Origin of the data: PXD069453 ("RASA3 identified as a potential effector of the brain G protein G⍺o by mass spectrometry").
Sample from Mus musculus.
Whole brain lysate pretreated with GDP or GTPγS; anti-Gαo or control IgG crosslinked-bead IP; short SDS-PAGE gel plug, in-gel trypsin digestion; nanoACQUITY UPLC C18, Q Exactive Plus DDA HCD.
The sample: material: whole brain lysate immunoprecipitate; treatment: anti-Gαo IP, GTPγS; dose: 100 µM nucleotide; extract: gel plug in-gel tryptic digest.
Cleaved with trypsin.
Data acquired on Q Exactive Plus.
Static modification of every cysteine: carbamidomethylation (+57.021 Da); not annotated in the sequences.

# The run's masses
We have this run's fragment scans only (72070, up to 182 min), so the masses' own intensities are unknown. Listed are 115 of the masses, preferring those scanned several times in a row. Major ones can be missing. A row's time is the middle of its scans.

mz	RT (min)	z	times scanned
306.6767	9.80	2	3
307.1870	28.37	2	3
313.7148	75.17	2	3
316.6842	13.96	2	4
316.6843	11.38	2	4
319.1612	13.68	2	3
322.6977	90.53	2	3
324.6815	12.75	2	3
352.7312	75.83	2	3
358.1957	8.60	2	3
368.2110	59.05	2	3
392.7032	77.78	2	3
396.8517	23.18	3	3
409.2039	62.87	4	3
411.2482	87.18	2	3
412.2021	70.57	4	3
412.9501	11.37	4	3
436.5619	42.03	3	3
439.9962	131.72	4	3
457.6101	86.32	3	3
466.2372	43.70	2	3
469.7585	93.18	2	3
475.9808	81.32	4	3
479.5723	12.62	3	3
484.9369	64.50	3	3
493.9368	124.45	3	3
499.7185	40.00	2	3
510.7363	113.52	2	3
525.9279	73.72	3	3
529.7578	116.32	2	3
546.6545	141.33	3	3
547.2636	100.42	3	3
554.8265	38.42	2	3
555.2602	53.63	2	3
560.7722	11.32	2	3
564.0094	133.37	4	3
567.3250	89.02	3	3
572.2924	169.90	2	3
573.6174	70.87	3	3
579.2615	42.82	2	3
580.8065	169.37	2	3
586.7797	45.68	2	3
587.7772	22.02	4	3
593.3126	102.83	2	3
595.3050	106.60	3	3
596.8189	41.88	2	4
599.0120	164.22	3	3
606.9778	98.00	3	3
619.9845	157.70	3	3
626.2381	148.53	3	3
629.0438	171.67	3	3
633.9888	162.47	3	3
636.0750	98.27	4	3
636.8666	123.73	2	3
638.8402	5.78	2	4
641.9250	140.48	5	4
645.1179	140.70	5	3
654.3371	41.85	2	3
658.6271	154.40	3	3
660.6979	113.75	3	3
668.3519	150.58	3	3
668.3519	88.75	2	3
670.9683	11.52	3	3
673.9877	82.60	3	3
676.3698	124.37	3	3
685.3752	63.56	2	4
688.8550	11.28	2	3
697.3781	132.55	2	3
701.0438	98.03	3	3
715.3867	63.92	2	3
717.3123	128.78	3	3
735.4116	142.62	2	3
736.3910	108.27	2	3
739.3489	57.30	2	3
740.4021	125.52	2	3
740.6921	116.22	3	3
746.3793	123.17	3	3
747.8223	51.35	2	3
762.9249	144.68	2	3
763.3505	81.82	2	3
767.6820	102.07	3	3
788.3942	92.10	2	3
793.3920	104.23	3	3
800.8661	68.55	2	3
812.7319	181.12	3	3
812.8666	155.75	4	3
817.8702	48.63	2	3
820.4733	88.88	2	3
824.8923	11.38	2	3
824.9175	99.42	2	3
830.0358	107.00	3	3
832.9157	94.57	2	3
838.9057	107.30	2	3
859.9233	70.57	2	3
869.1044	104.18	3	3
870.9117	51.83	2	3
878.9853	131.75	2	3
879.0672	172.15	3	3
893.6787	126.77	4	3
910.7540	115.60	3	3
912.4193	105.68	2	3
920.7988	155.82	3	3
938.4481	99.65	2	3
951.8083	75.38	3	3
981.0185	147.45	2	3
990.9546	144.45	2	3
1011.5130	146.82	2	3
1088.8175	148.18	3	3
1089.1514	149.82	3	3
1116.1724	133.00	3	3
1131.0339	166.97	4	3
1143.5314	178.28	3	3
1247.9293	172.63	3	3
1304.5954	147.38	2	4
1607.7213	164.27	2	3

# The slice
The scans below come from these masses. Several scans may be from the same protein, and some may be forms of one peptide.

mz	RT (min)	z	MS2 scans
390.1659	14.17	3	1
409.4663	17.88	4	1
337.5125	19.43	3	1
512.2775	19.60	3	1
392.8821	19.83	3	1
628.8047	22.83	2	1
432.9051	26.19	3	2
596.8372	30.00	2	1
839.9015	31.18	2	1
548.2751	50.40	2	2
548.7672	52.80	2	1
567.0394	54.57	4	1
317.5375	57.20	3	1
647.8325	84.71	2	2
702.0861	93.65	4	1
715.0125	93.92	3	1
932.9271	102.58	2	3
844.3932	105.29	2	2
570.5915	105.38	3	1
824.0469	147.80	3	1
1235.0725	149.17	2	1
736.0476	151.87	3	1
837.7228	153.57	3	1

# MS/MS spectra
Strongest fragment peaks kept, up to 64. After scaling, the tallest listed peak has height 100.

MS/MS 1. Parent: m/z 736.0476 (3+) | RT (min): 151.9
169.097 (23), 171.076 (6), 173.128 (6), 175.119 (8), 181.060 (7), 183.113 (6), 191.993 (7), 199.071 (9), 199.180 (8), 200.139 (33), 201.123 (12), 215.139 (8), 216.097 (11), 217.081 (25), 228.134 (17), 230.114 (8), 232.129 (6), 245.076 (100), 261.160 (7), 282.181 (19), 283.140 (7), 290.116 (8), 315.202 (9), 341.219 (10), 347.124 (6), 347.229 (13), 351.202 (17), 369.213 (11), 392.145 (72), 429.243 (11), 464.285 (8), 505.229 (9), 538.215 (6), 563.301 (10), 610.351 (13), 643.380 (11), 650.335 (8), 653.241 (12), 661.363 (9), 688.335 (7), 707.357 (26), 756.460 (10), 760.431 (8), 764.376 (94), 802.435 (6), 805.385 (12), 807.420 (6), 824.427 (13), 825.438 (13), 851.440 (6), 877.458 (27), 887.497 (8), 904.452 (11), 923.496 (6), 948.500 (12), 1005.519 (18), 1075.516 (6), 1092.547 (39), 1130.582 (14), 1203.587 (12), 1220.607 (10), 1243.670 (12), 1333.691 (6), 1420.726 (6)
Assigned peaks:
b2+	245.076
y8+	764.376
b3+	392.145
y12+	1092.547
y9+	877.458
y7+	707.357
a2+	217.081
internal-PA	169.097
internal-LPA	282.181
y11+	1005.519
internal-LGG	228.134
y3+	347.229
internal-PALSLQ	610.351
internal-LS	201.123
y13-NH3+	1203.587
y10+	948.500
internal-QS	216.097
internal-PALS	369.213
y13+	1220.607
y5+	563.301
b4+	505.229
y6+	650.335
internal-FL	261.160
y15+	1420.726
internal-LS-H2O	183.113
y14+	1333.691
y12-NH3+	1075.516
internal-LS-CO	173.128
Putative peptide: DEFLPALSLQSGALGGSSESLK (0.99)

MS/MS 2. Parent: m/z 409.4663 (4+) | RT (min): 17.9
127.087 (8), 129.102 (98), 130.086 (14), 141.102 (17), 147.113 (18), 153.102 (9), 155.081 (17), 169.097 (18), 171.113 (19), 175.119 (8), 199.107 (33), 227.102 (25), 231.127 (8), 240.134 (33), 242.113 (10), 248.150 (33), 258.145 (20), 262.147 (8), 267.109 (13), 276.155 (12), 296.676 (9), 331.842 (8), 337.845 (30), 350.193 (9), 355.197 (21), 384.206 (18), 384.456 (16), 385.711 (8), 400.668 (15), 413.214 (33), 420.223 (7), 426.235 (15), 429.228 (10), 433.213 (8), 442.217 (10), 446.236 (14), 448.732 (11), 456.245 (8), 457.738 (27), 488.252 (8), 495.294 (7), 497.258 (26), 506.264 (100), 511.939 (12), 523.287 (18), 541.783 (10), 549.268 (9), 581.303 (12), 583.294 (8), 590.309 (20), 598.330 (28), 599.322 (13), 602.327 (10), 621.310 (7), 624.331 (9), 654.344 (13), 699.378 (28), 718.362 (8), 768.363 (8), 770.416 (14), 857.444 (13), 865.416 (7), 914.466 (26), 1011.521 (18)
Assigned peaks:
y10++	506.264
y1-H2O+	129.102
y3+	413.214
b2+	199.107
y10+++	337.845
y6+	699.378
y5+	598.330
y9++	457.738
y9+	914.466
y10-H2O++	497.258
internal-PE	227.102
internal-PEK	355.197
y12++	590.309
y2-H2O+	258.145
a2+	171.113
y15++++	384.206
internal-PEKPA	523.287
y10+	1011.521
y1+	147.113
internal-PA	169.097
internal-PA-CO	141.102
internal-PG	155.081
y15++++ M+1	384.456
internal-EKPA	426.235
y1-NH3+	130.086
y7+	770.416
y8+	857.444
internal-HE	267.109
y2+	276.155
y15+++	511.939
y5-NH3+	581.303
y9-H2O++	448.732
internal-PGS	242.113
y11++	541.783
y8++	429.228
b6+	624.331
y6++	350.193
internal-PG-CO	127.087
b4+	456.245
y7++	385.711
y8-H2O++	420.223
Putative peptide: TPEKPAPGSATGKHEK (0.99)

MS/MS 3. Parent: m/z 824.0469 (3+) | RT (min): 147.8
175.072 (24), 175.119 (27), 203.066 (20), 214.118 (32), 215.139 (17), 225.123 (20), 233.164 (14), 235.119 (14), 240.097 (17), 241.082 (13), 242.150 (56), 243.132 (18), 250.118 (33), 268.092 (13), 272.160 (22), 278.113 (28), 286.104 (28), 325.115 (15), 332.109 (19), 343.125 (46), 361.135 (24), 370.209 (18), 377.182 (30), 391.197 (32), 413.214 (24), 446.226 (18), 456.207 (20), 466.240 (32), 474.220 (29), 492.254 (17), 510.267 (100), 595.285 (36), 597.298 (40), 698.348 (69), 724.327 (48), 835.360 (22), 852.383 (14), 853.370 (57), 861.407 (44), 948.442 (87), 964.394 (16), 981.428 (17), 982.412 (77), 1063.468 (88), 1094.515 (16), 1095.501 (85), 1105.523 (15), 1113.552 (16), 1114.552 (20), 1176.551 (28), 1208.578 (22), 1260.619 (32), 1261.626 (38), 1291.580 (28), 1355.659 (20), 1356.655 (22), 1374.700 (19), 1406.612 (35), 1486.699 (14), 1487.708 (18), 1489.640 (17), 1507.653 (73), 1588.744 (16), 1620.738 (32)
Assigned peaks:
y4+	510.267
y9+	1063.468
y8+	948.442
y13+	1507.653
y6+	698.348
b4-H2O+	343.125
y7+	861.407
y5+	597.298
y12+	1406.612
internal-NY-CO	250.118
internal-NYL	391.197
y14+	1620.738
internal-VN	214.118
internal-VNY	377.182
b5+	474.220
internal-NY	278.113
b3-H2O+	286.104
y10+	1176.551
y11+	1291.580
b4+	361.135
y3+	413.214
a2+	175.072
internal-TGL	272.160
b2+	203.066
b5-H2O+	456.207
internal-TDD	332.109
a5+	446.226
internal-LT	215.139
y13-H2O+	1489.640
y4-H2O+	492.254
internal-PH	235.119
Putative peptide: DSTGLVNYLTDDLN[+0.9840]SYTSPHEK (0.99)

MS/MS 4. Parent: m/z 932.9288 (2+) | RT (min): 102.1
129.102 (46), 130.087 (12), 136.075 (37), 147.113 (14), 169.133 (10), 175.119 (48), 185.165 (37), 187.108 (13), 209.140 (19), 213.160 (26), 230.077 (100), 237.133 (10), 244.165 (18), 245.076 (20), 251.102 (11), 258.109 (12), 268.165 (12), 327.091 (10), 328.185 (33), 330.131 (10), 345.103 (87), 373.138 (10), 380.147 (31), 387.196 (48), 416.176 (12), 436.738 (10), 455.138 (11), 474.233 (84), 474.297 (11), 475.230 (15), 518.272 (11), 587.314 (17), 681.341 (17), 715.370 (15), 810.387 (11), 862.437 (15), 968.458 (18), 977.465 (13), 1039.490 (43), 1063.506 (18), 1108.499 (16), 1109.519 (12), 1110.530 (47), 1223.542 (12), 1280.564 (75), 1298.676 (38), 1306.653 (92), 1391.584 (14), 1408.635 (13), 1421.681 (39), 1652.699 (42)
Assigned peaks:
y4+	474.233
y11+	1280.564
y1+	175.119
y3+	387.196
y14+	1652.699
a2+	185.165
b3+	328.185
b2+	213.160
y5+	587.314
y9+	1108.499
y7+	862.437
y6+	715.370
y12-NH3+	1391.584
y12+	1408.635
y8+	977.465
y10+	1223.542
internal-DEQ	373.138
Putative peptide: IVDEQGDMDFQISPDR (0.90)
Likely also present: NDDVDPVAASAEYELEK (2+, m/z 932.93): y1+ 147.113, b2+ 230.077, b3+ 345.103, y5+ 681.341, y6+ 810.387, y8+ 968.458, y9+ 1039.490, y10+ 1110.530, y12+ 1306.653, y13+ 1421.681

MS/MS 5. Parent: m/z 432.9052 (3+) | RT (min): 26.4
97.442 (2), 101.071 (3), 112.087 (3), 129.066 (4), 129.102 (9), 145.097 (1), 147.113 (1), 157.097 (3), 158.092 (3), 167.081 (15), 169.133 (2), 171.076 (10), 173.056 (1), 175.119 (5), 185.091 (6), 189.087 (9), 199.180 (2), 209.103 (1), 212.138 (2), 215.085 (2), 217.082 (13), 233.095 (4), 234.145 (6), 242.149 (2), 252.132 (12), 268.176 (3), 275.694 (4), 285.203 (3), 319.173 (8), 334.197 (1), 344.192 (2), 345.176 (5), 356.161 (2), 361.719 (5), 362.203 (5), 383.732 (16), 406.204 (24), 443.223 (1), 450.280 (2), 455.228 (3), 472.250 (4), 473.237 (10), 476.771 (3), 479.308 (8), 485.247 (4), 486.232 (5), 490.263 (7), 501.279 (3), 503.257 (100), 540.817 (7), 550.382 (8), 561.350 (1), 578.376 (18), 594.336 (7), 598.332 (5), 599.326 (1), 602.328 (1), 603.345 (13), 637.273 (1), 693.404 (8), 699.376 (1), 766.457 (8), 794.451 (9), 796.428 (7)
Assigned peaks:
y5+	503.257
y4+	406.204
internal-PS-H2O	167.081
b2+	217.082
y5++	252.132
b7+	794.451
a2+	189.087
internal-KRPP	479.308
y3+	319.173
a7+	766.457
y10++	540.817
y8+	796.428
internal-PS	185.091
b5+	598.332
y1+	175.119
b3+	345.176
y5-NH3+	486.232
y5-H2O+	485.247
b4+	501.279
Imm-R-NH3	112.087
internal-PS-CO	157.097
internal-KR	285.203
y9++	476.771
y1-NH3+	158.092
internal-RPPV	450.280
y6+	602.328
y7+	699.376
Putative peptide: TDKRPPVPSSGR (0.99)

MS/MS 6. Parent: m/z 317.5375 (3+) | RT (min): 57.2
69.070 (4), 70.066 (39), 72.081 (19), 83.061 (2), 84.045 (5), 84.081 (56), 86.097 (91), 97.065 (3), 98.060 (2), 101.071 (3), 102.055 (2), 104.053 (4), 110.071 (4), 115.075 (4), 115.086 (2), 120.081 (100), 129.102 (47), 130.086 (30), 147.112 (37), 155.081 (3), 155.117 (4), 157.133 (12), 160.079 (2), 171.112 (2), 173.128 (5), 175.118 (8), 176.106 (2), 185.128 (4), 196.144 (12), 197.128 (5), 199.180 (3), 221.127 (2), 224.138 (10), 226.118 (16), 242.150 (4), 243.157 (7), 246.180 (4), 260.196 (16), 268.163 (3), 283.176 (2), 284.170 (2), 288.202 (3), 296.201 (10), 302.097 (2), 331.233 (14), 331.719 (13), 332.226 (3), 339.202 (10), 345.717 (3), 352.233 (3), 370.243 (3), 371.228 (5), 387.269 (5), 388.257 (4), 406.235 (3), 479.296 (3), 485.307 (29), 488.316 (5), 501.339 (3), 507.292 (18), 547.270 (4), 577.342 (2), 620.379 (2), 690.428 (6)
Assigned peaks:
Imm-L/I	86.097
Imm-K-NH3	84.081
y1-H2O+	129.102
Imm-P	70.066
y1+	147.112
y1-NH3+	130.086
b5+	507.292
y2+	260.196
y3+	331.233
internal-PGLA	339.202
a2+	197.128
a1+	84.045
internal-GLA	242.150
a5+	479.296
y5+	501.339
internal-PGL	268.163
Imm-Q	101.071
b6+	620.379
internal-KPG	283.176
Putative peptide: [-17.0265]-QLKPGLAIK (0.90)

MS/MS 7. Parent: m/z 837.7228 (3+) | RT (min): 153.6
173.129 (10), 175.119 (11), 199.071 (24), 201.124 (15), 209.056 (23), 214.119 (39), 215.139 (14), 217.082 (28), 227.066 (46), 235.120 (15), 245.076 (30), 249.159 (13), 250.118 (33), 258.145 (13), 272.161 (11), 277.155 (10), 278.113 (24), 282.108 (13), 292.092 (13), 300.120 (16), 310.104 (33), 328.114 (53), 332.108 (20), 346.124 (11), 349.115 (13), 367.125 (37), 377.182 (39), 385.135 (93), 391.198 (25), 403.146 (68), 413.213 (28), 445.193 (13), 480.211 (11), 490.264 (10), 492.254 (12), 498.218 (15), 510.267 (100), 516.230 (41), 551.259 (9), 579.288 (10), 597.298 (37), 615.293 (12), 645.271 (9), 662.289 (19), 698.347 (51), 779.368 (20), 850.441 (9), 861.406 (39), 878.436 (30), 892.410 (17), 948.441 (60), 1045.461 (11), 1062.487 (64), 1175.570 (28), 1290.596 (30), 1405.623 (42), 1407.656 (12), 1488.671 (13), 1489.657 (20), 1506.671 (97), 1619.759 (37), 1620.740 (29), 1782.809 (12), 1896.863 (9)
Compared with scan 3, the neutral mass is about 41.03 Da heavier. The peaks in common include scan 3's y3+, y4+, y5+, y6+, y7+ and y8+.
Assigned peaks:
y4+	510.267
y13+	1506.671
b4-H2O+	385.135
b4+	403.146
y9+	1062.487
y8+	948.441
b3-H2O+	328.114
y6+	698.347
b2-H2O+	227.066
y12+	1405.623
b5+	516.230
y7+	861.406
internal-VNY	377.182
internal-VN	214.119
y14+	1619.759
y5+	597.298
internal-NY-CO	250.118
y11+	1290.596
b2+	245.076
y10+	1175.570
y3+	413.213
a2+	217.082
internal-NYL	391.198
internal-NY	278.113
internal-TDD	332.108
y13-NH3+	1489.657
b8+	892.410
internal-PH	235.120
b5-H2O+	498.218
internal-LT	215.139
internal-YL-CO	249.159
y2-H2O+	258.145
y13-H2O+	1488.671
internal-LTDD	445.193
y15+	1782.809
y4-H2O+	492.254
b6+	615.293
y9-NH3+	1045.461
internal-TGL	272.161
b3+	346.124
y5-H2O+	579.288
internal-LVNY	490.264
internal-YL	277.155
y16+	1896.863
Putative peptide: [+42.0106]-DSTGLVNYLTDDLNSYTSPHEK (0.90)

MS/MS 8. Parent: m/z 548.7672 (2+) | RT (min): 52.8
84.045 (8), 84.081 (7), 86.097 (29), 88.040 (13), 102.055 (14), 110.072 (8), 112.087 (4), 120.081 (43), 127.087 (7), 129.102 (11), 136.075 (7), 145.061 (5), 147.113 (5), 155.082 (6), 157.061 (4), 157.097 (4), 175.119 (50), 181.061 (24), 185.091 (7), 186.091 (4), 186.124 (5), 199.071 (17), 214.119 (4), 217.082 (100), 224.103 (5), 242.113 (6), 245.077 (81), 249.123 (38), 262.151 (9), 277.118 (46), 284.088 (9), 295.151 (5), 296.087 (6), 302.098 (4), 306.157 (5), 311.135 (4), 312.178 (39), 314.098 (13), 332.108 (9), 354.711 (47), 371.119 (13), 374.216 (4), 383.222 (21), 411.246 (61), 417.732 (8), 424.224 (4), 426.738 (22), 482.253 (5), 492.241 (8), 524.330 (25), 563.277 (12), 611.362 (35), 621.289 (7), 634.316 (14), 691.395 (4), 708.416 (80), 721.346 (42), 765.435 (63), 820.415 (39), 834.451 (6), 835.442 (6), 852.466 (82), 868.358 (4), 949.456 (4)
Assigned peaks:
y1+	175.119
b2+	277.118
Imm-F	120.081
y7+	721.346
y8+	820.415
a2+	249.123
Imm-E	102.055
y6+	634.316
y5+	563.277
y2+	262.151
y4+	492.241
Imm-E-H2O	84.045
Imm-R-NH3	112.087
y9+	949.456
Putative peptide: FQ[+0.9840]VSAATESR (0.99)

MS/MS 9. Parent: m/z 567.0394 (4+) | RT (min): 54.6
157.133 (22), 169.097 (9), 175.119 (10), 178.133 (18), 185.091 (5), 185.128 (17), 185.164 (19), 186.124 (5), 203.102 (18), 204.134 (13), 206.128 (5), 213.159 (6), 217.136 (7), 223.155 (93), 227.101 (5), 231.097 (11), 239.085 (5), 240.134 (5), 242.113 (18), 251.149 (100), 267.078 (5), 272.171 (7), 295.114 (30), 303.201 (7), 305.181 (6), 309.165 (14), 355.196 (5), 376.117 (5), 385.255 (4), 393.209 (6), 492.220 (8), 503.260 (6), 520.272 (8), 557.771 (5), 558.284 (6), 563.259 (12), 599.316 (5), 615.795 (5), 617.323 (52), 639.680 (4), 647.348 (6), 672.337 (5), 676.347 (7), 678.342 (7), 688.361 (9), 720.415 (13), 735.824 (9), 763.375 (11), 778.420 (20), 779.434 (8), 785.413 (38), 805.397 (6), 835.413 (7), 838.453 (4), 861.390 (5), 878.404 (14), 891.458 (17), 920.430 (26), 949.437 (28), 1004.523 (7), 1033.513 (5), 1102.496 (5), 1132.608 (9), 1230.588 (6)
Assigned peaks:
b2+	251.149
a2+	223.155
y7+	617.323
y9+	785.413
internal-PGS	242.113
y7++	309.165
y2+	204.134
internal-PA	169.097
y8+	688.361
y6+	520.272
y9++	393.209
y3+	305.181
internal-PE	227.101
y20+++	672.337
internal-PS	185.091
y7-H2O+	599.316
y2-H2O+	186.124
internal-PEK	355.196
y17-H2O++	838.453
Putative peptide: HLPGS[+79.9663]PSIRTPEKPAPGSATGK (0.40); else HLPGSPSIRT[+79.9663]PEKPAPGSATGK (0.30); else HLPGSPS[+79.9663]IRTPEKPAPGSATGK (0.10)
Positional isomers that this scan does not fully resolve.

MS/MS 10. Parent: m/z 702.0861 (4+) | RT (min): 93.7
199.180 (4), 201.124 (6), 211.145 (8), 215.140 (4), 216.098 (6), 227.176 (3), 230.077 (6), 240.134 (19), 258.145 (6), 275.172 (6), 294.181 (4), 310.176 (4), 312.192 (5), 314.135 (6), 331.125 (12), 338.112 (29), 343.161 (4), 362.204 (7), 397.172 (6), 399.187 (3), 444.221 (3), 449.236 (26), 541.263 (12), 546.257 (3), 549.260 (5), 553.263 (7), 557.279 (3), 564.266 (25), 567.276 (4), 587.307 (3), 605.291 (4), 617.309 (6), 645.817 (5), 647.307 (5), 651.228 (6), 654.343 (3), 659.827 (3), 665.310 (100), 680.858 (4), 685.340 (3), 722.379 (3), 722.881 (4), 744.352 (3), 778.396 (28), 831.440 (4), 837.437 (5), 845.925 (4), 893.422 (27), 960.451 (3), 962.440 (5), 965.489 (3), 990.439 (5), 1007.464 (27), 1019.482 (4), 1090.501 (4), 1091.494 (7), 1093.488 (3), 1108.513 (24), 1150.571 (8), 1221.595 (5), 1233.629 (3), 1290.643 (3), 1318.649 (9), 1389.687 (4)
Assigned peaks:
y6+	665.310
b3+	338.112
y7+	778.396
y8+	893.422
y9+	1007.464
y4+	449.236
y5+	564.266
y10+	1108.513
b3-H3PO4+	240.134
internal-PITND	541.263
internal-TND	331.125
y12+	1318.649
internal-LP	211.145
y3+	362.204
y10-NH3+	1091.494
b6-H3PO4+	553.263
y2-NH3+	258.145
y2+	275.172
internal-TN	216.098
internal-ND	230.077
internal-PTD	314.135
y9-NH3+	990.439
internal-PIT	312.192
y11+	1221.595
internal-IT	215.140
internal-PIT-H2O	294.181
internal-NDI	343.161
b10-H3PO4+	1019.482
y10-H2O+	1090.501
y12++	659.827
y5-H2O+	546.257
internal-PITNDI	654.343
b18-H3PO4++	965.489
Putative peptide: VGT[+79.9663]PTDIHSEKELPITNDITDSSQK (0.80); else VGTPTDIHS[+79.9663]EKELPITNDITDSSQK (0.10)
Positional isomers that this scan does not fully resolve.

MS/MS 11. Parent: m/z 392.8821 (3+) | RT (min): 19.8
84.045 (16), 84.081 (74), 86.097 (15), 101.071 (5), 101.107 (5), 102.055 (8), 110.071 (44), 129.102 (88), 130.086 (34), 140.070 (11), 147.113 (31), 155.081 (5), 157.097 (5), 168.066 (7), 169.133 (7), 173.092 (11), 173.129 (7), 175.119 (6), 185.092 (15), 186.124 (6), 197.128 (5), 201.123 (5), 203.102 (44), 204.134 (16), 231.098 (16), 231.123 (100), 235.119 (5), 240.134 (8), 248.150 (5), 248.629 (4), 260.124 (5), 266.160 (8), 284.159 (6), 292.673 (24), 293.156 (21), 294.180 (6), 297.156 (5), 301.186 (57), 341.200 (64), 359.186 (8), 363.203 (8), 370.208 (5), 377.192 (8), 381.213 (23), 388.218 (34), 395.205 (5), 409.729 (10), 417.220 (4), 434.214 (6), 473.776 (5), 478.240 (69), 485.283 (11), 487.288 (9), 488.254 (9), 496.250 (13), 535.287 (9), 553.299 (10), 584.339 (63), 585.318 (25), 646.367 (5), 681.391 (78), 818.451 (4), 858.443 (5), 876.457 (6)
Assigned peaks:
y1-H2O+	129.102
y7+	681.391
Imm-K-NH3	84.081
b4-H2O+	478.240
y7++	341.200
y6+	584.339
y3+	301.186
a2+	203.102
Imm-H	110.071
y4+	388.218
y1-NH3+	130.086
y1+	147.113
y6++	292.673
internal-PPVS	381.213
b2+	231.098
y2+	204.134
Imm-E-H2O	84.045
internal-SP	185.092
b4+	496.250
y8++	409.729
internal-PPVSPG	535.287
y5+	487.288
internal-KH	266.160
internal-EKH-H2O	377.192
Imm-E	102.055
internal-PV-CO	169.133
y2-H2O+	186.124
y3-NH3+	284.159
internal-PPV	294.180
b8+	876.457
internal-SP-CO	157.097
y4-H2O+	370.208
internal-PG	155.081
internal-PV	197.128
internal-EKH	395.205
y9++	473.776
Imm-K	101.107
internal-HP	235.119
b8-H2O+	858.443
b5++	297.156
b4++	248.629
y8+	818.451
Putative peptide: TEKHPPVSPGK (0.99)

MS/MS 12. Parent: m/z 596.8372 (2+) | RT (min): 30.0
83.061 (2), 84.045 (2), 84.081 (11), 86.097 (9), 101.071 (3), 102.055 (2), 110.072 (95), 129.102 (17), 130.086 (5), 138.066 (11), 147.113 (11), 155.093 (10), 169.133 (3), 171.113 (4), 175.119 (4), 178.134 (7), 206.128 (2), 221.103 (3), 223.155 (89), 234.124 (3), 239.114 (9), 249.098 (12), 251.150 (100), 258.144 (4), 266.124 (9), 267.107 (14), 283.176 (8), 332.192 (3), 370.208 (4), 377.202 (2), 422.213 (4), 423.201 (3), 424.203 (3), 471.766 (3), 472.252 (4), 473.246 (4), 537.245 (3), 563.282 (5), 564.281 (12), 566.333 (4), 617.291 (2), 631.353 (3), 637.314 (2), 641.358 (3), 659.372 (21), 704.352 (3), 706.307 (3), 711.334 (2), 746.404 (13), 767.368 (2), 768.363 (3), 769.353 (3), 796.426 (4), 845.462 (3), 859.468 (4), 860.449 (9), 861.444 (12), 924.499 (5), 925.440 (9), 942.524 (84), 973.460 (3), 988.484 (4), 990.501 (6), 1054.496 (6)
Assigned peaks:
b2+	251.150
Imm-H	110.072
a2+	223.155
y9+	942.524
y6+	659.372
y1-H2O+	129.102
y7+	746.404
Imm-K-NH3	84.081
y1+	147.113
Imm-L/I	86.097
internal-PGK	283.176
y1-NH3+	130.086
internal-PVSPGK	566.333
y2-H2O+	258.144
internal-SPGK	370.208
b6+	631.353
y6-H2O+	641.358
y9++	471.766
y3+	377.202
Imm-E	102.055
Imm-E-H2O	84.045
Putative peptide: HLPVSPGKTEK (0.99)

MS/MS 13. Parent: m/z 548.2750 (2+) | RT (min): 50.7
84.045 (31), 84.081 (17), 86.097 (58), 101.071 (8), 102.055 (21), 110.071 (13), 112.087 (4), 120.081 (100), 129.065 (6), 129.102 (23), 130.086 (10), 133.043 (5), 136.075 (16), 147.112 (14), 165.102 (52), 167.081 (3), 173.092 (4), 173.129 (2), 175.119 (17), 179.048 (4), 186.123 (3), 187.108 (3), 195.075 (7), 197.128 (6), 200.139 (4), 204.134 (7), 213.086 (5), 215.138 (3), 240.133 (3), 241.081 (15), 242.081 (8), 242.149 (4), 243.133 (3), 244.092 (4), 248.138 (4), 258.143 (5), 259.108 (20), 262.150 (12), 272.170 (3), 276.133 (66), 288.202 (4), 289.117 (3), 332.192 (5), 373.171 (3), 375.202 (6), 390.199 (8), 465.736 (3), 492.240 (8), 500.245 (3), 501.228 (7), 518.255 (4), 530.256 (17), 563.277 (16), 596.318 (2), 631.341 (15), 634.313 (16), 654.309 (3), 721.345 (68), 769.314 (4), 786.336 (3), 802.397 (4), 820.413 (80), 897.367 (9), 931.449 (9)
Relative to scan 8, the neutral mass is about 0.98 Da lighter. Shared peaks include scan 8's y1+, y2+, y4+, y5+, y6+, y7+ and y8+. Moved by the same mass: that scan's b2+ to 276.133.
Assigned peaks:
Imm-F	120.081
y8+	820.413
y7+	721.345
b2+	276.133
Imm-E-H2O	84.045
Imm-E	102.055
b2-NH3+	259.108
y1+	175.119
y5+	563.277
y6+	634.313
y2+	262.150
y9-NH3+	931.449
y4+	492.240
Imm-Q	101.071
b3+	375.202
internal-VSA	258.143
y8-H2O+	802.397
Imm-R-NH3	112.087
a2+	248.138
internal-AT	173.092
internal-VSA-H2O	240.133
y9-H2O++	465.736
internal-AATE	373.171
internal-VS	187.108
Putative peptide: FQVSAATESR (0.99)

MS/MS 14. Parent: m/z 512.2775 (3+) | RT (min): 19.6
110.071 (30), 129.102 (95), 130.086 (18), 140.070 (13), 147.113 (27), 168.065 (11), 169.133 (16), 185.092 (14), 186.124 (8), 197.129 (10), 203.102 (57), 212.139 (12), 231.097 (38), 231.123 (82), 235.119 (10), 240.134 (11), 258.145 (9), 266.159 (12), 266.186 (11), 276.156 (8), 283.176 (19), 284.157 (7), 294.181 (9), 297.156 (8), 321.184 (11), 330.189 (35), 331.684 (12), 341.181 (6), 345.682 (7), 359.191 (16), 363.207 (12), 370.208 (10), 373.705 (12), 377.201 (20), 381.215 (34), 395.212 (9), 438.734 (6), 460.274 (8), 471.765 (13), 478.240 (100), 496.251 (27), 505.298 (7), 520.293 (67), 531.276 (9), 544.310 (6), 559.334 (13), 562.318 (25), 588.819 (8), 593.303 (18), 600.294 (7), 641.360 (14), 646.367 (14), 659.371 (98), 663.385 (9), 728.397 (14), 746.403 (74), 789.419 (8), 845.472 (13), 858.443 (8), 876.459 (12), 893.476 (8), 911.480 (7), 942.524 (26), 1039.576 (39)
Against scan 11, the neutral mass is about 358.19 Da heavier. Recurring here: that scan's b2+, b4+, b5++, b8+ and y1+. Shifted by that mass: that scan's y2+ to 562.318 (y5+ here), y3+ to 659.371 (y6+ here), y4+ to 746.403 (y7+ here), y5+ to 845.472 (y8+ here), y6+ to 942.524 (y9+ here).
Assigned peaks:
b4-H2O+	478.240
y6+	659.371
y1-H2O+	129.102
y7+	746.403
y10++	520.293
a2+	203.102
y10+	1039.576
b2+	231.097
y6++	330.189
internal-PPVS	381.215
Imm-H	110.071
y1+	147.113
b4+	496.251
y9+	942.524
y5+	562.318
y3+	377.201
internal-PGK	283.176
y1-NH3+	130.086
b5+	593.303
b3+	359.191
internal-PV-CO	169.133
internal-SP	185.092
y7-H2O+	728.397
y6-H2O+	641.360
y9++	471.765
y8+	845.472
internal-KH	266.159
b8+	876.459
y7++	373.705
y6-H2O++	321.184
internal-HP	235.119
internal-SPGK	370.208
internal-PV	197.129
y2-H2O+	258.145
internal-PPV	294.181
b7++	395.212
internal-GK	186.124
b5++	297.156
b7+	789.419
b8-H2O+	858.443
y2+	276.156
y11++	588.819
y4+	505.298
b6++	345.682
y5-H2O+	544.310
b8++	438.734
b3-H2O+	341.181
Putative peptide: TEKHPPVSPGKTEK (0.99)

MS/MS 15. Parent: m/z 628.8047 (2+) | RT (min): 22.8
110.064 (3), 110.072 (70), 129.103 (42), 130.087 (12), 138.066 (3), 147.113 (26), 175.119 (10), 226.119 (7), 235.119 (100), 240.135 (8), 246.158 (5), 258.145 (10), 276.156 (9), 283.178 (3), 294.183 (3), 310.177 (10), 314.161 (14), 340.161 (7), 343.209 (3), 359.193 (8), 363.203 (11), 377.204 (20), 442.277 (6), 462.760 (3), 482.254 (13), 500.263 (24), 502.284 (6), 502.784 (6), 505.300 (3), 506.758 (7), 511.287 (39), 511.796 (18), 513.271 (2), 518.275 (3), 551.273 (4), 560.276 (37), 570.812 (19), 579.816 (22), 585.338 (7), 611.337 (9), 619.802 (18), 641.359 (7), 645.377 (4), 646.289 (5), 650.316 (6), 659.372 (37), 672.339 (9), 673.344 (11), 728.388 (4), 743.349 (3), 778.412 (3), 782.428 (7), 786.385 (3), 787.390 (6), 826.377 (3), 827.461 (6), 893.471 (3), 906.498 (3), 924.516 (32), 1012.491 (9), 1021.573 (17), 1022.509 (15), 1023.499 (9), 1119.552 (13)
Relative to scan 14, the neutral mass is about 278.22 Da lighter. Shared peaks include that scan's y1+, y2+, y3+, y4+ and y6+.
Assigned peaks:
b2+	235.119
Imm-H	110.072
y1-H2O+	129.103
y10-H3PO4++	511.287
y10++	560.276
y6+	659.372
y9-H3PO4+	924.516
y1+	147.113
b5-H3PO4+	500.263
parent-H3PO4++	579.816
y3+	377.204
parent-H2O++	619.802
y10-H3PO4+	1021.573
b3-H2O+	314.161
y10+	1119.552
y1-NH3+	130.087
y2-H2O+	258.145
y2+	276.156
y3-H2O+	359.193
y6-H2O+	641.359
b8-H3PO4+	782.428
y8-H3PO4+	827.461
y10-H2O++	551.273
y7-H3PO4+	728.388
y9-H3PO4++	462.760
internal-PGK	283.178
internal-PPV	294.183
y7+	826.377
y4+	505.300
internal-PGKTE	513.271
Putative peptide: HPPVS[+79.9663]PGKTEK (0.99)

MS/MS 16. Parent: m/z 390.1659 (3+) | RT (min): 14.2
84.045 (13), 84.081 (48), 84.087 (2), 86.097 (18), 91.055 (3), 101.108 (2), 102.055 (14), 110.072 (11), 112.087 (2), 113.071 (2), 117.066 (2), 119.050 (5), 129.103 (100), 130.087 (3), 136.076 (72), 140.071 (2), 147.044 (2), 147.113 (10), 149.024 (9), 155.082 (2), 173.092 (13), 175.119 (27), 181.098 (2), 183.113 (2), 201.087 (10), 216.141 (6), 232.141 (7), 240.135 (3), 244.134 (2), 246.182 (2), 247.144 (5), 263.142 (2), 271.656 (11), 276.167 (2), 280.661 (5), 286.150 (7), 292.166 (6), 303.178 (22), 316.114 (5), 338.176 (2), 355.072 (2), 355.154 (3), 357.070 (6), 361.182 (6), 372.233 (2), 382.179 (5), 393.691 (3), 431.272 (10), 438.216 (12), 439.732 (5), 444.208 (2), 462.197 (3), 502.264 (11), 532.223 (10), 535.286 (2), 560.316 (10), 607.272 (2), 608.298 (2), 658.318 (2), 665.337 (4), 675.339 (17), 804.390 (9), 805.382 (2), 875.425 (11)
Assigned peaks:
y1+	175.119
Imm-E	102.055
Imm-E-H2O	84.045
y9-H2O++	532.223
y2+	232.141
y3+	361.182
y6++	382.179
y7++	462.197
Imm-R-NH3	112.087
y3++	181.098
a2+	117.066
Putative peptide: SGTCMRDEGR (0.90)

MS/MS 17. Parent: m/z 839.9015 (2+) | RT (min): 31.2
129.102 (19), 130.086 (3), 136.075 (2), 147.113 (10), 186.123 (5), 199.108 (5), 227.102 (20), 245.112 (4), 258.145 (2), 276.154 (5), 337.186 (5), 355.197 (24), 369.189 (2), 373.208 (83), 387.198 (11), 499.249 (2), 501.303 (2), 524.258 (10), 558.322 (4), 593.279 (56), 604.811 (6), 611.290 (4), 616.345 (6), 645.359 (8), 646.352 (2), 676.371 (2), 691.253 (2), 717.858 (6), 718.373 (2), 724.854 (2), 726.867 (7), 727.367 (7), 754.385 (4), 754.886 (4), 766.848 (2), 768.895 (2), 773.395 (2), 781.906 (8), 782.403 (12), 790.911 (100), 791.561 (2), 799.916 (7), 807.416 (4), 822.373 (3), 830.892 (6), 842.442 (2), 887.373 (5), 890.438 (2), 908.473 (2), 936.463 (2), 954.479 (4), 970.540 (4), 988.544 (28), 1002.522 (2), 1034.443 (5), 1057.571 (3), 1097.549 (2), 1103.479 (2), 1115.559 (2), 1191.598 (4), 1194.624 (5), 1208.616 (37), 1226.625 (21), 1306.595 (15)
Assigned peaks:
parent-H3PO4++	790.911
y3+	373.208
b5-H3PO4+	593.279
b11-H3PO4+	1208.616
y9+	988.544
y3-H2O+	355.197
internal-PE	227.102
y1-H2O+	129.102
b11+	1306.595
b3+	387.198
y1+	147.113
b4+	524.258
y6+	645.359
internal-PVFSGK	616.345
b13-H3PO4++	717.858
b11-H3PO4++	604.811
parent-H2O++	830.892
internal-GK	186.123
b7+	887.373
internal-PE-CO	199.108
y2+	276.154
b8+	1034.443
y11-H3PO4+	1194.624
y5+	558.322
y9-H2O+	970.540
y10-H3PO4+	1057.571
y1-NH3+	130.086
b5+	691.253
b8-H3PO4+	936.463
y4+	501.303
y2-H2O+	258.145
b13++	766.848
b3-H2O+	369.189
y12++	724.854
Putative peptide: TERHS[+79.9663]PVFSGKPEK (0.99)

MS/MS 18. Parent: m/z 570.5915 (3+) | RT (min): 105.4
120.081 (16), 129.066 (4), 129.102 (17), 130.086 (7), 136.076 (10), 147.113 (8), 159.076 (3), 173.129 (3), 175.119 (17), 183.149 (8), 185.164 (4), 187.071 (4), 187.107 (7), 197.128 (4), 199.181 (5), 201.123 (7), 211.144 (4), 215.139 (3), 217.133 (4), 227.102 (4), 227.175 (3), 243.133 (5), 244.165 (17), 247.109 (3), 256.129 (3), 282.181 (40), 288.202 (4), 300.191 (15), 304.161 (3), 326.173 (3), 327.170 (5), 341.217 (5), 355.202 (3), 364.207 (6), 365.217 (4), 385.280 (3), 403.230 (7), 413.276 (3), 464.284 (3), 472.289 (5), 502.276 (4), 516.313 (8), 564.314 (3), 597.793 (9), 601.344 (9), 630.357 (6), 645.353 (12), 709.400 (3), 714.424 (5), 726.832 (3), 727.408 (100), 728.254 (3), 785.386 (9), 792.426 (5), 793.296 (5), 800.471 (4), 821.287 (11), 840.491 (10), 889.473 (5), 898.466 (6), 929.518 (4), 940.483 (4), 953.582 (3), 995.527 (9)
Assigned peaks:
y1+	175.119
Imm-F	120.081
y5+	645.353
b8+	821.287
y10++	597.793
y4+	516.313
y3+	403.230
y7+	889.473
a8+	793.296
y6+	792.426
b2+	129.066
y12++	726.832
y2+	304.161
Putative peptide: AGEEEPGEPFEIVER with a sodium ion in place of a proton (+21.982 Da) (unlocalised) (0.90)

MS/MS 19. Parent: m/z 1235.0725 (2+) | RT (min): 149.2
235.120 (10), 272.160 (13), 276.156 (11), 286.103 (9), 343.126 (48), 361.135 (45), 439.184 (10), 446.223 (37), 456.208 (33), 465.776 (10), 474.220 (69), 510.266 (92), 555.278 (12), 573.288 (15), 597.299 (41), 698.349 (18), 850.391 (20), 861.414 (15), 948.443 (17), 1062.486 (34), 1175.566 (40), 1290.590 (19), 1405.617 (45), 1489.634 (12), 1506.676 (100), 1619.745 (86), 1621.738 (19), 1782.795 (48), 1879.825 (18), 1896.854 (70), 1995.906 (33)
Relative to scan 3, the neutral mass is about 0.99 Da lighter. Recurring here: that scan's b4+, b5+, y4+, y5+, y6+, y7+ and y8+. Shifted by that mass: scan 3's y9+ to 1062.486, y10+ to 1175.566, y11+ to 1290.590, y12+ to 1405.617, y13+ to 1506.676.
Assigned peaks:
y13+	1506.676
y4+	510.266
y14+	1619.745
y16+	1896.854
b5+	474.220
y15+	1782.795
b4-H2O+	343.126
y12+	1405.617
b4+	361.135
y5+	597.299
y10+	1175.566
a5+	446.223
y9+	1062.486
y17+	1995.906
b5-H2O+	456.208
b8+	850.391
y11+	1290.590
y6+	698.349
y16-NH3+	1879.825
y8+	948.443
y7+	861.414
b6+	573.288
internal-TGL	272.160
y13-NH3+	1489.634
b6-H2O+	555.278
y2+	276.156
internal-SYTS	439.184
internal-PH	235.120
b3-H2O+	286.103
Putative peptide: DSTGLVNYLTDDLNSYTSPHEK (0.99)

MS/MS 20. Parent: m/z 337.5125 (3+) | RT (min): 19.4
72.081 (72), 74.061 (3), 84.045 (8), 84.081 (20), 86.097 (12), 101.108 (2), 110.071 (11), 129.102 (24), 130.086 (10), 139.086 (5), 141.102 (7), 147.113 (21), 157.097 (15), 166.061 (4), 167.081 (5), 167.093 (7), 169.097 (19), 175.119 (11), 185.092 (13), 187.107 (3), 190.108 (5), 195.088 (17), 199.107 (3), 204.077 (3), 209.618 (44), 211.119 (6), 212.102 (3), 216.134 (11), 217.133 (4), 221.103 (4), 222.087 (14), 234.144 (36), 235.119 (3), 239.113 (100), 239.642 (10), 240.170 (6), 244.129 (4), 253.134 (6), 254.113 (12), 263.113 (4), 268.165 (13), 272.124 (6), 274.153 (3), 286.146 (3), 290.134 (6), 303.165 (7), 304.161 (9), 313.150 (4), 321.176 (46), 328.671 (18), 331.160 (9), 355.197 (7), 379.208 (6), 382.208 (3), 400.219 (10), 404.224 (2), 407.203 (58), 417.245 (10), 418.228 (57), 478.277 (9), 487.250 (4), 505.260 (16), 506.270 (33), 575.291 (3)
Assigned peaks:
b2+	239.113
Imm-V	72.081
b4+	407.203
y4+	418.228
y3+	321.176
y4++	209.618
y2+	234.144
b5+	506.270
y1-H2O+	129.102
y1+	147.113
Imm-K-NH3	84.081
internal-PA	169.097
y5+	505.260
internal-SP-CO	157.097
internal-SP	185.092
internal-PAV	268.165
internal-SPS-H2O	254.113
Imm-H	110.071
y2-H2O+	216.134
y1-NH3+	130.086
y4-H2O+	400.219
a5+	478.277
y3-H2O+	303.165
internal-PA-CO	141.102
internal-PAVS	355.197
a2+	211.119
internal-SPS	272.124
y5++	253.134
a4+	379.208
internal-SP-H2O	167.081
y5-H2O+	487.250
y5-H2O++	244.129
b2-H2O+	221.103
internal-VS	187.107
b6-H2O+	575.291
internal-HP	235.119
y1++	74.061
Imm-K	101.108
Putative peptide: THPAVSPSSK (0.99)

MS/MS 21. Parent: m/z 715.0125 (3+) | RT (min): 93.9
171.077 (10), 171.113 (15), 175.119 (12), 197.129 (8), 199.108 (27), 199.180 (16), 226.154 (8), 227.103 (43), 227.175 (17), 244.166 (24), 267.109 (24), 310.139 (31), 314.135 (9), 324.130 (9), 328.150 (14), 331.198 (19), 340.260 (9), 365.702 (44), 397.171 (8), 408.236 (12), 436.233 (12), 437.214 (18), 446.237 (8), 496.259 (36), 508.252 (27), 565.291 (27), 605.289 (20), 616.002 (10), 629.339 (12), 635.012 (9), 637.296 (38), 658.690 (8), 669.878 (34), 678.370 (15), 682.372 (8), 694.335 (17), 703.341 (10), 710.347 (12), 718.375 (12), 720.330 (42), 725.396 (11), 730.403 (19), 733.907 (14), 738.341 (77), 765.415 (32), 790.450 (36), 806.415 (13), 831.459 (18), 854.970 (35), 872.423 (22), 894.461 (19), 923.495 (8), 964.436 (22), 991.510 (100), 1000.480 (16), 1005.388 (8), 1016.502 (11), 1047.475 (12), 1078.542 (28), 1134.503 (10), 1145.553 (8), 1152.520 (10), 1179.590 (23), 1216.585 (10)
Assigned peaks:
y9+	991.510
b7+	738.341
internal-PE	227.103
b7-H2O+	720.330
b6+	637.296
y9++	496.259
y7+	765.415
internal-ETP-H2O	310.139
y10+	1078.542
b5+	508.252
internal-TP	199.108
y2+	244.166
b2+	267.109
y11+	1179.590
b9+	964.436
y8+	894.461
y3+	331.198
b4+	437.214
y13-H2O++	694.335
internal-GL	171.113
internal-ETP	328.150
a7+	710.347
b10-H2O+	1047.475
y13++	703.341
b11+	1152.520
b11-H2O+	1134.503
internal-SPE	314.135
b3+	324.130
y2-H2O+	226.154
Putative peptide: HEGLAETPETSPESLSFSPK (0.99)

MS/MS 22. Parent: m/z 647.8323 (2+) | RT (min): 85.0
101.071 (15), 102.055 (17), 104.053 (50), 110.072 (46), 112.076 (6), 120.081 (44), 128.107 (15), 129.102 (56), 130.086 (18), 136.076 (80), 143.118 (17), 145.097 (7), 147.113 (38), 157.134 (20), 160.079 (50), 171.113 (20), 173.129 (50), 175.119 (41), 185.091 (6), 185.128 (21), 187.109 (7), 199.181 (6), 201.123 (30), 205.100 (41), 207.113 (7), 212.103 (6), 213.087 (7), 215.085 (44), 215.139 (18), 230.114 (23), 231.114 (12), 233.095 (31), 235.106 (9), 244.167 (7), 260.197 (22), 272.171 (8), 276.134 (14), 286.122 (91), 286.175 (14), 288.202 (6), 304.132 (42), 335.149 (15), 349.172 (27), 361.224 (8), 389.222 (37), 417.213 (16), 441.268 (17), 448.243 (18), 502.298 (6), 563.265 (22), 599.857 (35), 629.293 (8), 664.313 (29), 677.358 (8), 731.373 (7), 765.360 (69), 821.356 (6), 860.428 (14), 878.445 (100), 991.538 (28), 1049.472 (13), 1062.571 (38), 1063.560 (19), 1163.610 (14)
Assigned peaks:
y8+	878.445
b3-H2O+	286.122
y7+	765.360
y1-H2O+	129.102
Imm-M	104.053
b2-H2O+	215.085
b3+	304.132
a2+	205.100
y10+	1062.571
y1+	147.113
a4+	389.222
b2+	233.095
y6+	664.313
y9+	991.538
y3+	349.172
y5+	563.265
internal-AI	185.128
internal-AI-CO	157.134
y4+	448.243
internal-LT	215.139
y1-NH3+	130.086
b4+	417.213
a3+	276.134
y11+	1163.610
y8-H2O+	860.428
internal-TAI	286.175
internal-VS	187.109
Putative peptide: MTAILTTDVSDK (0.99)

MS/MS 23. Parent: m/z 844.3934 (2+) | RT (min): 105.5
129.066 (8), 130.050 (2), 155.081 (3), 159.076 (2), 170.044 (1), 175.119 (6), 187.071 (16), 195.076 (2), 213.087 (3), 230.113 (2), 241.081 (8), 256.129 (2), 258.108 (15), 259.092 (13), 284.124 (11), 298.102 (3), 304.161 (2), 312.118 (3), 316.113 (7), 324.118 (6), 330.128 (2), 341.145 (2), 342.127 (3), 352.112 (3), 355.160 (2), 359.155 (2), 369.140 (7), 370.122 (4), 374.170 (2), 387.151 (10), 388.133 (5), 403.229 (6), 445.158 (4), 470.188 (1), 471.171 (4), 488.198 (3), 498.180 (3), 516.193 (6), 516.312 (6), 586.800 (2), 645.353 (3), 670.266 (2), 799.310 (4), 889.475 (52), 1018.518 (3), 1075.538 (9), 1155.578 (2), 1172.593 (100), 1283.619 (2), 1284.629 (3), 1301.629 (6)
Relative to scan 18, the neutral mass is about 21.98 Da lighter. Shared peaks include scan 18's b2+, y1+, y2+, y3+, y4+, y5+ and y7+. Moved by the same mass, divided by the ion's charge: scan 18's b8+ to 799.310, y10++ to 586.800.
Assigned peaks:
y10+	1172.593
y7+	889.475
internal-GE	187.071
b3+	258.108
internal-EE	259.092
internal-EPG	284.124
b4+	387.151
y9+	1075.538
internal-EE-H2O	241.081
b2+	129.066
internal-GEE	316.113
b4-H2O+	369.140
y3+	403.229
y11+	1301.629
b5+	516.193
y1+	175.119
y4+	516.312
internal-EEE	388.133
internal-EEE-H2O	370.122
b8+	799.310
internal-GEEE	445.158
b5-H2O+	498.180
internal-PG	155.081
y8+	1018.518
y11-H2O+ M+1	1284.629
y5+	645.353
internal-GEE-H2O	298.102
a5+	488.198
internal-GE-CO	159.076
y10++	586.800
y2+	304.161
y11-H2O+	1283.619
b7+	670.266
a4+	359.155
a3+	230.113
internal-EPF	374.170
Putative peptide: AGEEEPGEPFEIVER (0.99)

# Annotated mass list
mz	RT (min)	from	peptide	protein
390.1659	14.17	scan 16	SGTCMRDEGR	Ank2
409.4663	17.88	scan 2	TPEKPAPGSATGKHEK	Ank2
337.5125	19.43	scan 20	THPAVSPSSK	Ank2
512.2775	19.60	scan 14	TEKHPPVSPGKTEK	Ank2
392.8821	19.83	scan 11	TEKHPPVSPGK	Ank2
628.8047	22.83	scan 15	HPPVS[+79.9663]PGKTEK	Ank2
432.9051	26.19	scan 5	TDKRPPVPSSGR	Ank2
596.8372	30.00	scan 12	HLPVSPGKTEK	Ank2
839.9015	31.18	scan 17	TERHS[+79.9663]PVFSGKPEK	Ank2
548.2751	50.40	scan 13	FQVSAATESR	Ank2
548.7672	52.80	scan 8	FQ[+0.9840]VSAATESR	Ank2
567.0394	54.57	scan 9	HLPGS[+79.9663]PSIRTPEKPAPGSATGK (site uncertain)	Ank2
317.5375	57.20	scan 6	[-17.0265]-QLKPGLAIK	Ank2
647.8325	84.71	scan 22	MTAILTTDVSDK	Ank2
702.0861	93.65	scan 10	VGT[+79.9663]PTDIHSEKELPITNDITDSSQK (site uncertain)	Ank2
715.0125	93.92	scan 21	HEGLAETPETSPESLSFSPK	Ank2
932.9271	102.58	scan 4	IVDEQGDMDFQISPDR	Ank2
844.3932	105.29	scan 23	AGEEEPGEPFEIVER	Ank2
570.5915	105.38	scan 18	AGEEEPGEPFEIVER + a sodium ion in place of a proton (+21.982 Da) (site open)	Ank2
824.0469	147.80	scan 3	DSTGLVNYLTDDLN[+0.9840]SYTSPHEK	Ank2
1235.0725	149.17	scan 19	DSTGLVNYLTDDLNSYTSPHEK	Ank2
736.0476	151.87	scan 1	DEFLPALSLQSGALGGSSESLK	Ank2
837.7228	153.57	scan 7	[+42.0106]-DSTGLVNYLTDDLNSYTSPHEK	Ank2

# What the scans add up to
- Scans 1, 2, 3, 4, 5, 6, 7, 8, 9, 10, 11, 12, 13, 14, 15, 16, 17, 18, 19, 20, 21, 22 and 23: 19 peptides of Ankyrin-2 (Ank2, Q8C8R3). These scans cover residues 1484-1495, 1507-1521, 1535-1544, 1598-1619, 1660-1668, 1772-1781, 1824-1837, 1870-1931, 2021-2030, 2078-2093, 2148-2169, 2196-2215 and 2230-2254 of its 3898 residues.